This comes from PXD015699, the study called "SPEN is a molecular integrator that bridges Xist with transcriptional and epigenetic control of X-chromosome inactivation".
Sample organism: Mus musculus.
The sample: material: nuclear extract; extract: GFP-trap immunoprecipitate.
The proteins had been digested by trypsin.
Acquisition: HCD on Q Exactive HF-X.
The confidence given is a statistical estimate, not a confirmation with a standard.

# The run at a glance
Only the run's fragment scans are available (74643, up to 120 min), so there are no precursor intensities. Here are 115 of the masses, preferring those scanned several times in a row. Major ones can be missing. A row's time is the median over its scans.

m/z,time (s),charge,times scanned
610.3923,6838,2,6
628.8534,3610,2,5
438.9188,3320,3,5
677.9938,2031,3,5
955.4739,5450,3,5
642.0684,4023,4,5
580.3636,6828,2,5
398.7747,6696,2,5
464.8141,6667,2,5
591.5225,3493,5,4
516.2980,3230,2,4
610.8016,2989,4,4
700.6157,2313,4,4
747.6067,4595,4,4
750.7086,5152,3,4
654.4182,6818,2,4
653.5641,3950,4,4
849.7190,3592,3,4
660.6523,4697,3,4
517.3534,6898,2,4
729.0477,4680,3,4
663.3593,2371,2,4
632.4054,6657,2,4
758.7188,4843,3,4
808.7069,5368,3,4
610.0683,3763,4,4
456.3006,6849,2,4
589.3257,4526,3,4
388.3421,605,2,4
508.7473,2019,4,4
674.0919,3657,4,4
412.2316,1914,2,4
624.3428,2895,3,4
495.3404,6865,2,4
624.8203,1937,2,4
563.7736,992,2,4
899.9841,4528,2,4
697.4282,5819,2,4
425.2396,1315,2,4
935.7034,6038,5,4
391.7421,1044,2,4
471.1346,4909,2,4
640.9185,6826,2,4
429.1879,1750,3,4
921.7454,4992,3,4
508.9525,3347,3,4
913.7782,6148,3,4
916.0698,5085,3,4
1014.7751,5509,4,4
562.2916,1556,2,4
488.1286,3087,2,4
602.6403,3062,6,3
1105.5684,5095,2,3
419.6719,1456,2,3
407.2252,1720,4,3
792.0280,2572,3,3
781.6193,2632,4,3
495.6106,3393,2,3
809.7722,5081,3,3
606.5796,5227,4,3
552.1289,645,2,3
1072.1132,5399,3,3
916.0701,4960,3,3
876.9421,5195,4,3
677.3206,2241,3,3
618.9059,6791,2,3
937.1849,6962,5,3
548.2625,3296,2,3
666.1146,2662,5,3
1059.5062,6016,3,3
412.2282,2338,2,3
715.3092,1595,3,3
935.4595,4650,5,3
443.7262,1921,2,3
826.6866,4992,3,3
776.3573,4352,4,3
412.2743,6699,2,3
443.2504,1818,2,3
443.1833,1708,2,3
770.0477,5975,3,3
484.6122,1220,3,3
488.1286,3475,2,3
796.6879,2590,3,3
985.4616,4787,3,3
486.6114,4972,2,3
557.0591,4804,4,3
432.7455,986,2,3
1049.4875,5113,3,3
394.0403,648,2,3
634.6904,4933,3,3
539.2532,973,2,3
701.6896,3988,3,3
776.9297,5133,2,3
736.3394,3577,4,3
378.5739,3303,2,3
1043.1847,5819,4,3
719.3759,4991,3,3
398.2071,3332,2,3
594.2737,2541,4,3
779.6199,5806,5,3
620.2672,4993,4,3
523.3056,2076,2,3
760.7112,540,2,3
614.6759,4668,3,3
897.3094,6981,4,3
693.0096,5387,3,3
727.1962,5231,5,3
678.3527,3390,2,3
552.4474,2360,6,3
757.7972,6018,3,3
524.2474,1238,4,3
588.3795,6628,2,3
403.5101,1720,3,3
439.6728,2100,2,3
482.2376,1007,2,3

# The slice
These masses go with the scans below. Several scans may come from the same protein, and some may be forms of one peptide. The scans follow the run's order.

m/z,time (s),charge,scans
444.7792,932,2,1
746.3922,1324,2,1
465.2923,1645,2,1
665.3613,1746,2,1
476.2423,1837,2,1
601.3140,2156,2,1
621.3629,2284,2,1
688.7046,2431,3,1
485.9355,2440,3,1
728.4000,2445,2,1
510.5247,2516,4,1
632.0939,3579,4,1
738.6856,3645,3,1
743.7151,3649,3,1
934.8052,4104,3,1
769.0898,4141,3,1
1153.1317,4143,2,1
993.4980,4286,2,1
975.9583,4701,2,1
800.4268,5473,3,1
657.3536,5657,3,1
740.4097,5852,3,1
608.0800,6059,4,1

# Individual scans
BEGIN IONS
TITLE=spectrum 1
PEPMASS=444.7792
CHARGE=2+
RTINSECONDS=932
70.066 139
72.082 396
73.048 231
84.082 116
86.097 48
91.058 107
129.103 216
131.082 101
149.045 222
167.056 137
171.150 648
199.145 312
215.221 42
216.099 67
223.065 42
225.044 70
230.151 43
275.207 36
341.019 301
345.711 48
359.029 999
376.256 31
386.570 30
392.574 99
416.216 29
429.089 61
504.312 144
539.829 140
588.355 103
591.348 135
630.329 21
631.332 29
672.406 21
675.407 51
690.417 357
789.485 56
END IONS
Proposed peptide: VVVSQTKK
P(correct): 99%
Source protein: Nucleolin (Ncl, P09405)
Fragment annotation:
72.082 → imm V
84.082 → imm K-NH3
129.103 → y1-H2O
171.150 → a2
199.145 → b2
275.207 → y2
345.711 → y6 2+
376.256 → y3
416.216 → VSQT internal
504.312 → y4
591.348 → y5
672.406 → y6-H2O
690.417 → y6
789.485 → y7

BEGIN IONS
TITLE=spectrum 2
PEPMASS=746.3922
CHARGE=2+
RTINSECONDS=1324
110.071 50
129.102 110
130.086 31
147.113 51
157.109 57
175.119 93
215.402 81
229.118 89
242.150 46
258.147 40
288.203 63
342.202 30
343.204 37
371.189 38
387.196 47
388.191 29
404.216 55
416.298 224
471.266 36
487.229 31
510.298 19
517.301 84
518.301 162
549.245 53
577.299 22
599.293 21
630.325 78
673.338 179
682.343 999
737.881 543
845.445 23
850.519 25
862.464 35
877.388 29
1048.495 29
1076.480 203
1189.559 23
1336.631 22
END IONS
Proposed peptide: RLSSGEDTTELRK
P(correct): 90%
Source protein: RNA-binding protein 27 (Rbm27, Q5SFM8)
Fragment annotation:
129.102 → y1-H2O
130.086 → y1-NH3
147.113 → y1
416.298 → y3
630.325 → b6
673.338 → b12 2+
737.881 → parent-NH3 2+
845.445 → y7-NH3
862.464 → y7
1048.495 → a10
1076.480 → b10
1189.559 → b11

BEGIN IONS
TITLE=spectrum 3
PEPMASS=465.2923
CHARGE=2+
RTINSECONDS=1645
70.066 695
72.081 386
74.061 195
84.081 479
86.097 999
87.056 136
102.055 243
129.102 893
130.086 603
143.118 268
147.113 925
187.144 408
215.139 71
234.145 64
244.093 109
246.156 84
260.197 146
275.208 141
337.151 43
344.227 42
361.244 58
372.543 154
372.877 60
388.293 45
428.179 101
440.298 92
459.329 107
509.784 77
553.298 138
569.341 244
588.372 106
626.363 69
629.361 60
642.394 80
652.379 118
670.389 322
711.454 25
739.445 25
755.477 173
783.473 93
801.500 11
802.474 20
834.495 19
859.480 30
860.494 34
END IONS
Proposed peptide: RAVLETIK
P(correct): 95%
Source protein: RRP12-like protein (Rrp12, Q6P5B0)
Fragment annotation:
72.081 → imm V
74.061 → imm T
84.081 → imm K-NH3
86.097 → imm L/I
102.055 → imm E
129.102 → y1-H2O
130.086 → y1-NH3
147.113 → y1
187.144 → TI-CO internal
215.139 → TI internal
260.197 → y2
361.244 → y3
440.298 → b4
569.341 → b5
642.394 → a6
652.379 → b6-H2O
670.389 → b6
755.477 → a7
783.473 → b7

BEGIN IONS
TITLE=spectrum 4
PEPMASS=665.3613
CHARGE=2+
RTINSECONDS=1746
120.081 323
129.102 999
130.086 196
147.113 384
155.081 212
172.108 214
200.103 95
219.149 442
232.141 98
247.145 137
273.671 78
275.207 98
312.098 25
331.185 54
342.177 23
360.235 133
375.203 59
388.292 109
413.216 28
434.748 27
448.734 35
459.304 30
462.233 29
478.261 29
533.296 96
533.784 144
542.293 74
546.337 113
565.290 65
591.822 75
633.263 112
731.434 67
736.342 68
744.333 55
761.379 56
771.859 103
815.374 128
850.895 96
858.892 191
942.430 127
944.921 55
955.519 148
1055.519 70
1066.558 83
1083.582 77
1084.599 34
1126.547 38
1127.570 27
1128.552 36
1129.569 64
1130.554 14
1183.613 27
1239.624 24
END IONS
Proposed peptide: FVQSHLDDLKK
P(correct): 99%
Source protein: RRP12-like protein (Rrp12, Q6P5B0)
Fragment annotation:
120.081 → imm F
129.102 → y1-H2O
130.086 → y1-NH3
147.113 → y1
219.149 → a2
247.145 → b2
275.207 → y2
375.203 → b3
388.292 → y3
434.748 → y7 2+
462.233 → b4
478.261 → y8 2+
533.296 → y9-H2O 2+
533.784 → y9-NH3 2+
542.293 → y9 2+
591.822 → y10 2+
731.434 → y6
942.430 → b8
955.519 → y8
1055.519 → b9
1066.558 → y9-NH3
1083.582 → y9
1183.613 → b10

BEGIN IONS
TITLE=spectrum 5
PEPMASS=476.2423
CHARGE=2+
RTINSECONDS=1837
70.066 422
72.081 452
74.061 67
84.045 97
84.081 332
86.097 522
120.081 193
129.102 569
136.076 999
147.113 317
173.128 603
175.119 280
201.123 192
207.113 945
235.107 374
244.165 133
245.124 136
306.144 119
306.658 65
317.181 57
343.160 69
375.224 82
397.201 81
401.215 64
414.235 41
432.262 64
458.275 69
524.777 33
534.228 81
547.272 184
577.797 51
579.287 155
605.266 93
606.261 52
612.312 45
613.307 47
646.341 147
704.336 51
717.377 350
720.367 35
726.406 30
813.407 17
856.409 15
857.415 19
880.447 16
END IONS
Proposed peptide: AYAVGDVEK
P(correct): 99%
Source protein: Cell division cycle protein 23 homolog (Cdc23, Q8BGZ4)
Fragment annotation:
72.081 → imm V
84.045 → imm E-H2O
84.081 → imm K-NH3
129.102 → y1-H2O
136.076 → imm Y
147.113 → y1
207.113 → a2
235.107 → b2
306.144 → b3
343.160 → AVGD internal
375.224 → y3
547.272 → y5
646.341 → y6
717.377 → y7
880.447 → y8

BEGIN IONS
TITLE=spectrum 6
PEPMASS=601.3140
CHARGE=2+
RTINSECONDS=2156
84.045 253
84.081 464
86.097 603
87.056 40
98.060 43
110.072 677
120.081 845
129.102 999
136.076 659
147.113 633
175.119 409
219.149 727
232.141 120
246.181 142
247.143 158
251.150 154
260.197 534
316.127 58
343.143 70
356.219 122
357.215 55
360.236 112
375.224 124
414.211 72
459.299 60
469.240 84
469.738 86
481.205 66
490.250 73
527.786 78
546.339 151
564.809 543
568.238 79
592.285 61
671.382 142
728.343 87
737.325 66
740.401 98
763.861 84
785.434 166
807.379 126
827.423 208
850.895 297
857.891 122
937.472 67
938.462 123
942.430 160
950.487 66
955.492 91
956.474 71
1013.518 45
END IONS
Compared with scan 4, this peptide measures about 128.09 Da lighter. The peaks in common include that scan's b2, b8 and y1. Moved by the same mass, divided by the ion's charge: scan 4's y3 to 260.197 (y2 here), y8 to 827.423 (y7 here), y9 to 955.492 (y8 here), y10 2+ to 527.786 (y9 2+ here).
Proposed peptide: FVQSHLDDLK
P(correct): 99%
Source protein: RRP12-like protein (Rrp12, Q6P5B0)
Fragment annotation:
84.045 → imm Q-NH3
84.081 → imm K-NH3
86.097 → imm L/I
110.072 → imm H
120.081 → imm F
129.102 → y1-H2O
147.113 → y1
219.149 → a2
247.143 → b2
251.150 → HL internal
260.197 → y2
357.215 → y3-H2O
375.224 → y3
414.211 → b7 2+
469.240 → y8-H2O 2+
469.738 → y8-NH3 2+
481.205 → HLDD internal
490.250 → y4
527.786 → y9 2+
740.401 → y6
827.423 → y7
937.472 → y8-H2O
938.462 → y8-NH3
942.430 → b8
955.492 → y8

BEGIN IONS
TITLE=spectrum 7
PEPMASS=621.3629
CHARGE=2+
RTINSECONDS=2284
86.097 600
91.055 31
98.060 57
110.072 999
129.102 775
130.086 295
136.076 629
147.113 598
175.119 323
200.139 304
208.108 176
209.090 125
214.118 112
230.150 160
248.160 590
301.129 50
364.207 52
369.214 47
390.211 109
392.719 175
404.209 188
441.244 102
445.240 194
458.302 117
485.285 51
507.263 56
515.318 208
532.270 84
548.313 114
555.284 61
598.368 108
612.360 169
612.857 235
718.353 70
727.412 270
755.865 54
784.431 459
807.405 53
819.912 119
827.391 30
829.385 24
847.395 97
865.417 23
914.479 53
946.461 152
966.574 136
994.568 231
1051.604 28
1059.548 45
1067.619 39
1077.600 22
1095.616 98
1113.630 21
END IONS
Proposed peptide: RAISGLEGPLTK
P(correct): 99%
Source protein: RNA-binding protein 27 (Rbm27, Q5SFM8)
Fragment annotation:
86.097 → imm L/I
129.102 → y1-H2O
130.086 → y1-NH3
147.113 → y1
230.150 → y2-H2O
248.160 → y2
364.207 → b7 2+
369.214 → GPLT internal
392.719 → b8 2+
441.244 → b9 2+
485.285 → b5
515.318 → y5
548.313 → b11 2+
598.368 → b6
612.360 → parent-H2O 2+
612.857 → parent-NH3 2+
727.412 → b7
784.431 → b8
966.574 → a10
994.568 → b10
1067.619 → y11-H2O
1077.600 → b11-H2O
1095.616 → b11

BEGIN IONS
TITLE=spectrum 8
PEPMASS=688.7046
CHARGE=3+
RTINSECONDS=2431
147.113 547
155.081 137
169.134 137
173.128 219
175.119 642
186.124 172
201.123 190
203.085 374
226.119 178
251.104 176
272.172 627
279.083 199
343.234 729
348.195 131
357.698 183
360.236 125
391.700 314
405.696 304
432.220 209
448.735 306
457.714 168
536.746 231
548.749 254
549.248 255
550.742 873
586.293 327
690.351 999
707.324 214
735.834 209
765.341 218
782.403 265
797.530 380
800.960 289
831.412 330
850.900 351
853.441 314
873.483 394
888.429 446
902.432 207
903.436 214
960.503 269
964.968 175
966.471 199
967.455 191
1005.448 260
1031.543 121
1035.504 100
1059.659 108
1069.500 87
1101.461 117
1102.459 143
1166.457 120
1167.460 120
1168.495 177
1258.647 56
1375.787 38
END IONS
Proposed peptide: MM[+15.9949]GKPQTSGAYVLNKVPVK
P(correct): 45%
Runners-up: M[+15.9949]MGKPQTSGAYVLNKVPVK 40%
Positional isomers that this scan does not fully resolve.
Source protein: RNA-binding protein 27 (Rbm27, Q5SFM8)
Fragment annotation (first sequence):
147.113 → y1
279.083 → b2
343.234 → y3
797.530 → y7
800.960 → y15 2+
1005.448 → b10
1059.659 → y9
1168.495 → b11
1375.787 → y13

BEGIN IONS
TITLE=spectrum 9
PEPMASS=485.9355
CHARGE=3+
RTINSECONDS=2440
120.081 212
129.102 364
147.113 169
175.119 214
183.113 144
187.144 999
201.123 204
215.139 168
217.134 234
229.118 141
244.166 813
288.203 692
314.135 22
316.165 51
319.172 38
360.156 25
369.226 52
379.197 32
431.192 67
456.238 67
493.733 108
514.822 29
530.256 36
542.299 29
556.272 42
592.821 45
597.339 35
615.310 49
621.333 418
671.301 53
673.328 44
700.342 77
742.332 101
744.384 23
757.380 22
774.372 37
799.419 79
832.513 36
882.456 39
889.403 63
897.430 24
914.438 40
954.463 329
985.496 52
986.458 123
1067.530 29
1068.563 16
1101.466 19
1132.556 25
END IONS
Proposed peptide: TLGTAINERPDLR
P(correct): 90%
Source protein: RRP12-like protein (Rrp12, Q6P5B0)
Fragment annotation:
175.119 → y1
187.144 → a2
201.123 → DL-CO internal
215.139 → b2
229.118 → DL internal
244.166 → a3
288.203 → y2
542.299 → y9 2+
592.821 → y10 2+
621.333 → y11 2+

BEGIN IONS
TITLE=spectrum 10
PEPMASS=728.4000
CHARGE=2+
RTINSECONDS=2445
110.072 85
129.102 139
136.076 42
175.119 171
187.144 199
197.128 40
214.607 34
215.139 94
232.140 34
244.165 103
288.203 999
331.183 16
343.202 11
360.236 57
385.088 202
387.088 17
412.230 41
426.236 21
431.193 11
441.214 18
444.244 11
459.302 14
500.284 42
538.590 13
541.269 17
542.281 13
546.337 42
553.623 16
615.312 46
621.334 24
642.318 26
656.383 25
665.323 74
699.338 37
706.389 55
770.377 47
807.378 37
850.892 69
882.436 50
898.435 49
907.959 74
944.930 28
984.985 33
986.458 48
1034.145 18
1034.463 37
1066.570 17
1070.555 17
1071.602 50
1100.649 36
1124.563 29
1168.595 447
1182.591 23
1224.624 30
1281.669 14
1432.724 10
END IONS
The same neutral mass as scan 9, in a different charge state and at about the same time. Shared peaks include scan 9's b2, y1, y2 and y11 2+.
Proposed peptide: TLGTAINERPDLR
P(correct): 99%
Source protein: RRP12-like protein (Rrp12, Q6P5B0)
Fragment annotation:
175.119 → y1
187.144 → a2
197.128 → b2-H2O
215.139 → b2
244.165 → a3
288.203 → y2
426.236 → b5-H2O
444.244 → b5
500.284 → y4
621.334 → y11 2+
656.383 → y5
882.436 → y7-NH3
1066.570 → y9-NH3
1168.595 → b11
1224.624 → y11-NH3
1281.669 → b12
Probably co-isolated: ITTTFGEHLNAVQASAEHQK, 3+, precursor 728.03. Ions: y3 412.230, y4 541.269, y6 699.338, y7 770.377, y8 898.435, y11 1182.591, y13 1432.724

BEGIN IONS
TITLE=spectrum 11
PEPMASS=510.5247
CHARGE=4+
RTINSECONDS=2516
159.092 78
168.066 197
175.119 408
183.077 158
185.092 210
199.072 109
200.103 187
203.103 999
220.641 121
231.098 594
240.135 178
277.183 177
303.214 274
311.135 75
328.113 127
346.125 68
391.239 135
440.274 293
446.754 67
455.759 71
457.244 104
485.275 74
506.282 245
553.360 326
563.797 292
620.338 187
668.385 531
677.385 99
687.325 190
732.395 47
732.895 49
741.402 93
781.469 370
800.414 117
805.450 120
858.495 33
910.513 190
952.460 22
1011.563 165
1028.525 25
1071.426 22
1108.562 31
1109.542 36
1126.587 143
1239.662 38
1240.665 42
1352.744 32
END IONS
Proposed peptide: TEAQKELLDTELDLHKR
P(correct): 99%
Source protein: RNA-binding protein 27 (Rbm27, Q5SFM8)
Fragment annotation:
175.119 → y1
200.103 → AQ internal
203.103 → a2
220.641 → y3 2+
231.098 → b2
277.183 → y4 2+
303.214 → y2
328.113 → DTE-H2O internal
346.125 → DTE internal
391.239 → y6 2+
440.274 → y3
446.754 → y7-H2O 2+
455.759 → y7 2+
457.244 → EAQK internal
506.282 → y8 2+
553.360 → y4
563.797 → y9 2+
620.338 → y10 2+
668.385 → y5
687.325 → b6
732.395 → y12-H2O 2+
732.895 → y12-NH3 2+
741.402 → y12 2+
781.469 → y6
800.414 → b7
805.450 → y13 2+
910.513 → y7
1011.563 → y8
1028.525 → b9
1126.587 → y9
1239.662 → y10
1240.665 → y10 isotope
1352.744 → y11

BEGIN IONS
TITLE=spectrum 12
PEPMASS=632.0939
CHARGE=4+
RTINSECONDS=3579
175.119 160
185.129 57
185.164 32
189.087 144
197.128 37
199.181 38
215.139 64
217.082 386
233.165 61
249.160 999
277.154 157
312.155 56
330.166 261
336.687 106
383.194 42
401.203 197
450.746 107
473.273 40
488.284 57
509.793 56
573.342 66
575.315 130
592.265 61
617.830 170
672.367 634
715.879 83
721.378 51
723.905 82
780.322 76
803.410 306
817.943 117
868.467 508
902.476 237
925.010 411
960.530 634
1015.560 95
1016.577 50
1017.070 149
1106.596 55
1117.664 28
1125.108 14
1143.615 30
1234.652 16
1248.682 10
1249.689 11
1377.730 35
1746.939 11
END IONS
Proposed peptide: YISEIAITTRPHQIVMPSAIER
P(correct): 99%
Source protein: Ubiquitin carboxyl-terminal hydrolase 9X (Usp9x, P70398)
Fragment annotation:
175.119 → y1
185.129 → IA internal
189.087 → SE-CO internal
197.128 → IT-H2O internal
215.139 → IT internal
217.082 → SE internal
249.160 → a2
277.154 → b2
312.155 → ISE-H2O internal
330.166 → ISE internal
336.687 → y6 2+
401.203 → SEIA internal
488.284 → y4
575.315 → y5
672.367 → y6
803.410 → y7
817.943 → y14 2+
868.467 → y15 2+
902.476 → y8
925.010 → y16 2+
960.530 → y17 2+
1015.560 → y9
1017.070 → y18 2+
1125.108 → y20 2+
1143.615 → y10
1377.730 → y12

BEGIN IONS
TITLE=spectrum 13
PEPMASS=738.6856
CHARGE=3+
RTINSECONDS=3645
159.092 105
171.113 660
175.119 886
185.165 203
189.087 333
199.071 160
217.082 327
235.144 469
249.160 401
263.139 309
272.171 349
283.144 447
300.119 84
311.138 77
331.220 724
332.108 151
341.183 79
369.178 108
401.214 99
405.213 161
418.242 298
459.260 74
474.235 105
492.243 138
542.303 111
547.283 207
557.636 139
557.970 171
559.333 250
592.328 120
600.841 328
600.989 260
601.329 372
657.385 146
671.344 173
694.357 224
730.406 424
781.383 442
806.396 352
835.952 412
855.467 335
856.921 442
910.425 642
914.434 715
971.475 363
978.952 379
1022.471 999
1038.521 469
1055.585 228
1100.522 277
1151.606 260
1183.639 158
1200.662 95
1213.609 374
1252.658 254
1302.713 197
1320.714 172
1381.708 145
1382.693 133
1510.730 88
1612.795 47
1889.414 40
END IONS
Proposed peptide: GLSEDTTEETLKESFEGSVR
P(correct): 99%
Source protein: Nucleolin (Ncl, P09405)
Fragment annotation:
171.113 → b2
175.119 → y1
189.087 → SE-CO internal
199.071 → SE-H2O internal
217.082 → SE internal
332.108 → SED internal
369.178 → b4-H2O
401.214 → y4-NH3
418.242 → y4
492.243 → KESF internal
547.283 → y5
694.357 → y6
781.383 → y7
806.396 → y14 2+
856.921 → y15 2+
910.425 → y8
914.434 → y16 2+
978.952 → y17 2+
1022.471 → y18 2+
1038.521 → y9
1151.606 → y10
1252.658 → y11
1381.708 → y12
1510.730 → y13

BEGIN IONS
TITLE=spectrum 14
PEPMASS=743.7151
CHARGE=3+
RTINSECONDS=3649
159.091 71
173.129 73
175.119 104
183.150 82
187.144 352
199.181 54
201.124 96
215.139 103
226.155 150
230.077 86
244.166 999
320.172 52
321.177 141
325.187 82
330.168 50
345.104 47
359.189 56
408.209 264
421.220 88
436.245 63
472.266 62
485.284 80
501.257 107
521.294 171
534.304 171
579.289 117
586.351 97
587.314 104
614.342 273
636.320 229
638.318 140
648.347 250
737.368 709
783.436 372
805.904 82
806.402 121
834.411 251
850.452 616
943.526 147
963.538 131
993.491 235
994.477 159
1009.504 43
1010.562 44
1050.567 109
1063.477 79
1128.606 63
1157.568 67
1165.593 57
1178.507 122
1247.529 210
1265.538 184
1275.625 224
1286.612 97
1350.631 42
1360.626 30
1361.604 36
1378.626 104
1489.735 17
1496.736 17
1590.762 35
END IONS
Proposed peptide: SRAWLKEGGGDEPLNFLDPK
P(correct): 90%
Source protein: RRP12-like protein (Rrp12, Q6P5B0)
Fragment annotation:
159.091 → imm W
226.155 → y2-H2O
230.077 → GGD internal
244.166 → y2
325.187 → PLN internal
359.189 → y3
436.245 → b7 2+
472.266 → y8 2+
501.257 → b4
579.289 → b11 2+
614.342 → b5
805.904 → b15 2+
806.402 → b15 2+ isotope
943.526 → y8
993.491 → b18 2+
1157.568 → b11
1286.612 → b12
Probably co-isolated: RYTLNADNDDSLLTDISSSK, 3+, precursor 743.36. Ions: b2 320.172, y3 321.177, y4 408.209, b3 421.220, y5 521.294, b4 534.304, y6 636.320, b5 648.347, y7 737.368, b7 834.411, y8 850.452, y9 963.538, y10 1050.567, b9 1063.477, y11 1165.593, b10 1178.507, b11 1265.538, b12 1378.626

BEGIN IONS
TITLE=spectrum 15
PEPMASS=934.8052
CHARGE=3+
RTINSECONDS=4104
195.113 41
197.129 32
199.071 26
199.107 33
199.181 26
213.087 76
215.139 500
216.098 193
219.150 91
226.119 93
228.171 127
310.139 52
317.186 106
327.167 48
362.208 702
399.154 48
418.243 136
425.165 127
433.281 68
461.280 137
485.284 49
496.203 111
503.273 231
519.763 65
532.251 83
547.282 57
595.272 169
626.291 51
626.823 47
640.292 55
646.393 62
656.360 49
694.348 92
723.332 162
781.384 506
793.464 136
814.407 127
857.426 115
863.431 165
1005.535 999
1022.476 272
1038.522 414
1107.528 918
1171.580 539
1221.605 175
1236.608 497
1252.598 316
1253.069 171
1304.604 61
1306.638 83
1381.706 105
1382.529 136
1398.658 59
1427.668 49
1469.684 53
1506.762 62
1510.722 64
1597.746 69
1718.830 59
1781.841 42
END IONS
Compared with scan 13, this peptide measures about 588.36 Da heavier. Shared peaks include scan 13's y4, y5, y6, y7, y9, y12, y13 and y18 2+.
Proposed peptide: TLFVKGLSEDTTEETLKESFEGSVR
P(correct): 99%
Source protein: Nucleolin (Ncl, P09405)
Fragment annotation:
197.129 → b2-H2O
215.139 → b2
228.171 → VK internal
362.208 → b3
418.243 → y4
433.281 → a4
461.280 → b4
519.763 → y9 2+
547.282 → y5
626.823 → y11 2+
646.393 → b6
694.348 → y6
781.384 → y7
814.407 → y22 3+
863.431 → y23 3+
1022.476 → y18 2+
1038.522 → y9
1107.528 → y20 2+
1171.580 → y21 2+
1221.605 → b22 2+
1381.706 → y12
1510.722 → y13

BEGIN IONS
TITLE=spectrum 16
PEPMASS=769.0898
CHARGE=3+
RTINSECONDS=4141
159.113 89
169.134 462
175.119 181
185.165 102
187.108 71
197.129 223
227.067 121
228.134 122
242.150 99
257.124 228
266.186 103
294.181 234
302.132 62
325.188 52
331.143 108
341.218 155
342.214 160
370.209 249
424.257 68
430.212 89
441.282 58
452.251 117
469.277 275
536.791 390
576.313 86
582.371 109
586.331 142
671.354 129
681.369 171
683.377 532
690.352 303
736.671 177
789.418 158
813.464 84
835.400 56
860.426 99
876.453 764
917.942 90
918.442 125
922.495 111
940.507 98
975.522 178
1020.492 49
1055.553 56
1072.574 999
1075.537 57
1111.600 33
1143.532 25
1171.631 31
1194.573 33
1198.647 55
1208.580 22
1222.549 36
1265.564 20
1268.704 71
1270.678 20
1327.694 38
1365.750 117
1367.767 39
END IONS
Proposed peptide: AANIVIQTEPPVPVSVNSNVTR
P(correct): 99%
Source protein: RNA-binding protein 27 (Rbm27, Q5SFM8)
Fragment annotation:
159.113 → VS-CO internal
169.134 → PV-CO internal
175.119 → y1
187.108 → VS internal
197.129 → PV internal
228.134 → NI internal
242.150 → IQ internal
257.124 → b3
294.181 → PPV internal
341.218 → VIQ internal
342.214 → a4
370.209 → b4
441.282 → a5
452.251 → b5-NH3
469.277 → b5
536.791 → y10 2+
576.313 → y5
586.331 → y11 2+
683.377 → y13 2+
690.352 → y6
789.418 → y7
876.453 → y8
922.495 → b9-H2O
940.507 → b9
975.522 → y9
1055.553 → y10-NH3
1072.574 → y10
1268.704 → y12
1365.750 → y13

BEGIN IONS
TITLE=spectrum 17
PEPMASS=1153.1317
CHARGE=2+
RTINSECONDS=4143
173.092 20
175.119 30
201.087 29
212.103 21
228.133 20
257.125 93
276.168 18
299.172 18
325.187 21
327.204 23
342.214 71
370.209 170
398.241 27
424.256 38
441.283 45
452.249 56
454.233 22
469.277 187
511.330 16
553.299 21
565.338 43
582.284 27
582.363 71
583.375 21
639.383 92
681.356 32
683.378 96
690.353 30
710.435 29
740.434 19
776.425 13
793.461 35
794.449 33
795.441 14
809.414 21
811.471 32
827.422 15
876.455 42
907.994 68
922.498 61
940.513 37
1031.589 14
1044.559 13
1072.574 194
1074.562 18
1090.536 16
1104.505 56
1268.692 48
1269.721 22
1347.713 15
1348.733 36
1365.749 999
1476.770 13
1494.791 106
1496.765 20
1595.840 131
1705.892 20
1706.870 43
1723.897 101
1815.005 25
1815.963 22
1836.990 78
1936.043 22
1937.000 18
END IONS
Same neutral mass as scan 16, at another charge and at about the same time. Recurring here: scan 16's b9, y1, y6, y8, y10, y12, y13 and y13 2+.
Proposed peptide: AANIVIQTEPPVPVSVNSNVTR
P(correct): 99%
Source protein: RNA-binding protein 27 (Rbm27, Q5SFM8)
Fragment annotation:
175.119 → y1
228.133 → NI internal
257.125 → b3
276.168 → y2
299.172 → ANI internal
327.204 → NIV internal
342.214 → a4
370.209 → b4
398.241 → ANIV internal
441.283 → a5
452.249 → b5-NH3
469.277 → b5
565.338 → b6-NH3
582.363 → b6
683.378 → y13 2+
690.353 → y6
793.461 → b8-H2O
794.449 → b8-NH3
811.471 → b8
876.455 → y8
922.498 → b9-H2O
940.513 → b9
1072.574 → y10
1268.692 → y12
1348.733 → y13-NH3
1365.749 → y13
1476.770 → y14-H2O
1494.791 → y14
1595.840 → y15
1705.892 → y16-H2O
1706.870 → y16-NH3
1723.897 → y16
1836.990 → y17
1936.043 → y18

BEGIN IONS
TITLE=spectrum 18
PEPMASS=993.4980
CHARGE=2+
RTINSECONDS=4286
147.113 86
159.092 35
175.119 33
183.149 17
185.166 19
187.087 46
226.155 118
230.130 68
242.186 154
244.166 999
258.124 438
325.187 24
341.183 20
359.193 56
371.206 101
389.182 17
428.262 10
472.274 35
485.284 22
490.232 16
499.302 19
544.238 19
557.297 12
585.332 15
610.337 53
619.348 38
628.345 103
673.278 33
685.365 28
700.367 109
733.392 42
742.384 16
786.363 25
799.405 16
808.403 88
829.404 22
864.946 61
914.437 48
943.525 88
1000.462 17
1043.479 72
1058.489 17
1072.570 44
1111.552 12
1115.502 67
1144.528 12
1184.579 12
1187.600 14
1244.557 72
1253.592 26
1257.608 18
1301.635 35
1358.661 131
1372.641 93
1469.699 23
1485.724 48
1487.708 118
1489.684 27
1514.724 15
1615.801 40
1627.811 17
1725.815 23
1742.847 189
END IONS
Against scan 14, the neutral mass is about 243.14 Da lighter. The peaks in common include that scan's y2, y3 and y8. Shifted by that mass: that scan's b5 to 371.206 (b3 here), b11 to 914.437 (b9 here), b12 to 1043.479 (b10 here).
Proposed peptide: AWLKEGGGDEPLNFLDPK
P(correct): 99%
Source protein: RRP12-like protein (Rrp12, Q6P5B0)
Fragment annotation:
147.113 → y1
159.092 → imm W
226.155 → y2-H2O
230.130 → a2
242.186 → LK internal
244.166 → y2
258.124 → b2
325.187 → PLN internal
341.183 → y3-H2O
359.193 → y3
371.206 → b3
472.274 → y4
490.232 → NFLD internal
499.302 → b4
610.337 → b5-H2O
619.348 → y5
628.345 → b5
685.365 → b6
700.367 → PLNFLD internal
733.392 → y6
742.384 → b7
799.405 → b8
808.403 → y15 2+
864.946 → y16 2+
914.437 → b9
943.525 → y8
1043.479 → b10
1072.570 → y9
1187.600 → y10
1301.635 → y12
1358.661 → y13
1469.699 → y14-H2O
1487.708 → y14
1514.724 → b14
1615.801 → y15
1627.811 → b15
1725.815 → b16-NH3
1742.847 → b16

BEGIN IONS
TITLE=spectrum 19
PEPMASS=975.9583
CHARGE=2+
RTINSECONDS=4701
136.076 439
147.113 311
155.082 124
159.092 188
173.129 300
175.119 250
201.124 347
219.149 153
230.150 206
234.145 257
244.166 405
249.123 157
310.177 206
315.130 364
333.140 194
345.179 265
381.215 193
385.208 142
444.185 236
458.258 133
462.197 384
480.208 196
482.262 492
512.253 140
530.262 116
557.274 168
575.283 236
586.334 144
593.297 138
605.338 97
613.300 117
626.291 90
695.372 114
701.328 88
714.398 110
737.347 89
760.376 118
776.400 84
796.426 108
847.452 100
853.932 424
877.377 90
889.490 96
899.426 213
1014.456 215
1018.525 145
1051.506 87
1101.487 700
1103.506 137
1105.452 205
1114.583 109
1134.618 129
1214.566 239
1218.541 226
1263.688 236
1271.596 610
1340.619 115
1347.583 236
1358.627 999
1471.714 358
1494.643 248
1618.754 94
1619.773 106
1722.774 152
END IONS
Proposed peptide: SSGTFLSGLSDCTNVTFSK
P(correct): 99%
Source protein: RRP12-like protein (Rrp12, Q6P5B0)
Fragment annotation:
147.113 → y1
173.129 → LS-CO internal
201.124 → LS internal
234.145 → y2
249.123 → TF internal
315.130 → b4-H2O
333.140 → b4
345.179 → SGLS internal
381.215 → y3
462.197 → b5-H2O
480.208 → b5
482.262 → y4
575.283 → b6-H2O
593.297 → b6
695.372 → y6
737.347 → b8
796.426 → y7
899.426 → y8
1014.456 → y9
1101.487 → y10
1214.566 → y11
1271.596 → y12
1340.619 → y13-H2O
1358.627 → y13
1471.714 → y14

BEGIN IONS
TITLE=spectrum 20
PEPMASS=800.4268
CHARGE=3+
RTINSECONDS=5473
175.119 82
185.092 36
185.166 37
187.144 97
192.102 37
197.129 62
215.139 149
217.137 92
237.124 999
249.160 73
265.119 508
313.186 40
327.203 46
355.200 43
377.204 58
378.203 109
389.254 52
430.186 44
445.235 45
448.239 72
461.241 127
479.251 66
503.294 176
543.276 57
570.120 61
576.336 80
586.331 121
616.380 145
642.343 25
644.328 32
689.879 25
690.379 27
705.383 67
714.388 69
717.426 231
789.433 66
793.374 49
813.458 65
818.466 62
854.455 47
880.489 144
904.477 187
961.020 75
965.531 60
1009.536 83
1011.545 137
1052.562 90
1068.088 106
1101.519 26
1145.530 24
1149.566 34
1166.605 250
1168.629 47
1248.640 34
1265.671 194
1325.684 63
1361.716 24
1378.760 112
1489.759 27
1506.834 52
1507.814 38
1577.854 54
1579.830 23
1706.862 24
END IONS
Proposed peptide: TYLTITEAQLVNSFLEKATEK
P(correct): 99%
Source protein: RRP12-like protein (Rrp12, Q6P5B0)
Fragment annotation:
187.144 → LT-CO internal
197.129 → LT-H2O internal
215.139 → LT internal
237.124 → a2
265.119 → b2
313.186 → AQL internal
327.203 → LVN internal
377.204 → y3
378.203 → b3
448.239 → y4
461.241 → b4-H2O
479.251 → b4
576.336 → y5
689.879 → y12 2+
690.379 → y12 2+ isotope
705.383 → y6
789.433 → y14 2+
818.466 → y7
904.477 → y16 2+
961.020 → y17 2+
965.531 → y8
1011.545 → y18 2+
1052.562 → y9
1068.088 → y19 2+
1166.605 → y10
1248.640 → y11-NH3
1265.671 → y11
1378.760 → y12
1506.834 → y13
1577.854 → y14

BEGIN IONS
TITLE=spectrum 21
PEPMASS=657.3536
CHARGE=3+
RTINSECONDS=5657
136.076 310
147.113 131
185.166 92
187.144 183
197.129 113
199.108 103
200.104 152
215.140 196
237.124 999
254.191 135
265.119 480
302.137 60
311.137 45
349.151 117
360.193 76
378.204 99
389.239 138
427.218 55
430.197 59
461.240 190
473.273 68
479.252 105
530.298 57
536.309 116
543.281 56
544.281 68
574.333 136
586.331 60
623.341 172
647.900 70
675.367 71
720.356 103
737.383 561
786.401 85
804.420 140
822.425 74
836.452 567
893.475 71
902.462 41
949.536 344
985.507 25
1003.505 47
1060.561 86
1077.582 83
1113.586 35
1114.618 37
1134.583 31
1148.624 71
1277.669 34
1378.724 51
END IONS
Compared with scan 20, the neutral mass is about 429.22 Da lighter. Shared peaks include that scan's b2, b3 and b4. Shifted by that mass: scan 20's y5 to 147.113 (y1 here), y7 to 389.239 (y3 here), y8 to 536.309 (y4 here), y9 to 623.341 (y5 here), y10 to 737.383 (y6 here).
Proposed peptide: TYLTITEAQLVNSFLEK
P(correct): 99%
Source protein: RRP12-like protein (Rrp12, Q6P5B0)
Fragment annotation:
136.076 → imm Y
147.113 → y1
187.144 → LT-CO internal
197.129 → LT-H2O internal
200.104 → AQ internal
215.140 → LT internal
237.124 → a2
265.119 → b2
302.137 → TEA internal
349.151 → NSF internal
360.193 → b3-H2O
378.204 → b3
389.239 → y3
430.197 → TEAQ internal
461.240 → b4-H2O
479.252 → b4
530.298 → y9-H2O 2+
536.309 → y4
623.341 → y5
675.367 → b6-H2O
720.356 → y6-NH3
737.383 → y6
804.420 → b7-H2O
822.425 → b7
836.452 → y7
949.536 → y8
1003.505 → b9-H2O
1060.561 → y9-NH3
1148.624 → y10
1277.669 → y11
1378.724 → y12

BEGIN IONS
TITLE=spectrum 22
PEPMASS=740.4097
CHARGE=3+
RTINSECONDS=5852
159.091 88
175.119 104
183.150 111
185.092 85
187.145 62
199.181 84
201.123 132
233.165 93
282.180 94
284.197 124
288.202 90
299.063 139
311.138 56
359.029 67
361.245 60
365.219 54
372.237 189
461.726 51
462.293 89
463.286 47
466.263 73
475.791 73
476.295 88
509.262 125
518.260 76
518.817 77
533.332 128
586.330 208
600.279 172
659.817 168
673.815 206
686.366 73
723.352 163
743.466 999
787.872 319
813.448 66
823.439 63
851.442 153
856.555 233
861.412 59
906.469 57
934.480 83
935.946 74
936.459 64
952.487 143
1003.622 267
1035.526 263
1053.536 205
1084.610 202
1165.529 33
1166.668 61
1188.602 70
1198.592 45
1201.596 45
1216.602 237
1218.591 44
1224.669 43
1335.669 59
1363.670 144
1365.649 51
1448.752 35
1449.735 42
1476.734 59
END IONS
Proposed peptide: ETRLGFFTTYFLPLATTLK
P(correct): 99%
Source protein: RRP12-like protein (Rrp12, Q6P5B0)
Fragment annotation:
282.180 → PLA internal
311.138 → YF internal
361.245 → y3
372.237 → y7 2+
462.293 → y4
533.332 → y5
686.366 → b6-H2O
743.466 → y7
851.442 → b7
856.555 → y8
934.480 → b8-H2O
952.487 → b8
1003.622 → y9
1035.526 → b9-H2O
1053.536 → b9
1188.602 → a10
1198.592 → b10-H2O
1216.602 → b10
1335.669 → a11
1363.670 → b11

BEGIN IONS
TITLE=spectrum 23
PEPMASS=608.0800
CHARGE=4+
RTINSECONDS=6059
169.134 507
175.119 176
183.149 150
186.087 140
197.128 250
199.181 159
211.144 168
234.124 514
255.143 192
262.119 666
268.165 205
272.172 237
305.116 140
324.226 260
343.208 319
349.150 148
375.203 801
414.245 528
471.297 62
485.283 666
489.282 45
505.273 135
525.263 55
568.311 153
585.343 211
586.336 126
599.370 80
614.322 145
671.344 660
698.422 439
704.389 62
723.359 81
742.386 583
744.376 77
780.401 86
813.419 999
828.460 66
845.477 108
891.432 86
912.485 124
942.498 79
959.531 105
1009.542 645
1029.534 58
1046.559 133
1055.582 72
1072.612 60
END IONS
Proposed peptide: NFLPILFNLYGQPVAAGEAAAPR
P(correct): 99%
Source protein: RRP12-like protein (Rrp12, Q6P5B0)
Fragment annotation:
169.134 → PV-CO internal
175.119 → y1
183.149 → LP-CO internal
186.087 → GQ internal
197.128 → PV internal
211.144 → LP internal
234.124 → a2
255.143 → y2-NH3
262.119 → b2
268.165 → PVA internal
272.172 → y2
324.226 → LPI internal
343.208 → y3
349.150 → YGQ internal
375.203 → b3
414.245 → y4
471.297 → FLPI internal
485.283 → y5
505.273 → y11 2+
525.263 → PVAAGE internal
568.311 → b5-NH3
585.343 → b5
614.322 → y6
671.344 → y7
698.422 → b6
742.386 → y8
813.419 → y9
828.460 → b7-NH3
912.485 → y10
942.498 → b8-NH3
959.531 → b8
1009.542 → y11
1055.582 → b9-NH3
1072.612 → b9

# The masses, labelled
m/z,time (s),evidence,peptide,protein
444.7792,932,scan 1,VVVSQTKK,Ncl
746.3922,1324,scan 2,RLSSGEDTTELRK,Rbm27
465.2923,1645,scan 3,RAVLETIK,Rrp12
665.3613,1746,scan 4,FVQSHLDDLKK,Rrp12
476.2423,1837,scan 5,AYAVGDVEK,Cdc23
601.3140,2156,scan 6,FVQSHLDDLK,Rrp12
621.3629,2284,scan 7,RAISGLEGPLTK,Rbm27
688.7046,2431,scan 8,MM[+15.9949]GKPQTSGAYVLNKVPVK (site uncertain),Rbm27
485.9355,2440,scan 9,TLGTAINERPDLR,Rrp12
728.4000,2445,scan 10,TLGTAINERPDLR,Rrp12
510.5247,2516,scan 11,TEAQKELLDTELDLHKR,Rbm27
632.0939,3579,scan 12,YISEIAITTRPHQIVMPSAIER,Usp9x
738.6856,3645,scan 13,GLSEDTTEETLKESFEGSVR,Ncl
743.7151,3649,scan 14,SRAWLKEGGGDEPLNFLDPK,Rrp12
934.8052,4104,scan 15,TLFVKGLSEDTTEETLKESFEGSVR,Ncl
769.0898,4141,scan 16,AANIVIQTEPPVPVSVNSNVTR,Rbm27
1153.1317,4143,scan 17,AANIVIQTEPPVPVSVNSNVTR,Rbm27
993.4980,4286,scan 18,AWLKEGGGDEPLNFLDPK,Rrp12
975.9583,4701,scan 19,SSGTFLSGLSDCTNVTFSK,Rrp12
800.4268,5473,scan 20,TYLTITEAQLVNSFLEKATEK,Rrp12
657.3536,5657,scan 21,TYLTITEAQLVNSFLEK,Rrp12
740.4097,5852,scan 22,ETRLGFFTTYFLPLATTLK,Rrp12
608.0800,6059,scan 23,NFLPILFNLYGQPVAAGEAAAPR,Rrp12

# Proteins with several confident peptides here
- Scans 1, 13 and 15: 3 peptides of Nucleolin (Ncl, P09405). These scans cover residues 64-71 and 570-594 of its 707 residues.
- Scans 2, 7, 8, 11, 16 and 17: 5 peptides of RNA-binding protein 27 (Rbm27, Q5SFM8). These scans cover residues 532-553, 563-574, 731-749 and 897-925 of its 1060 residues.
- Scans 3, 4, 6, 9, 10, 14, 18, 19, 20, 21, 22 and 23: 11 peptides of RRP12-like protein (Rrp12, Q6P5B0). These scans cover residues 91-109, 580-598, 647-659, 689-740, 810-820 and 1104-1123 of its 1295 residues.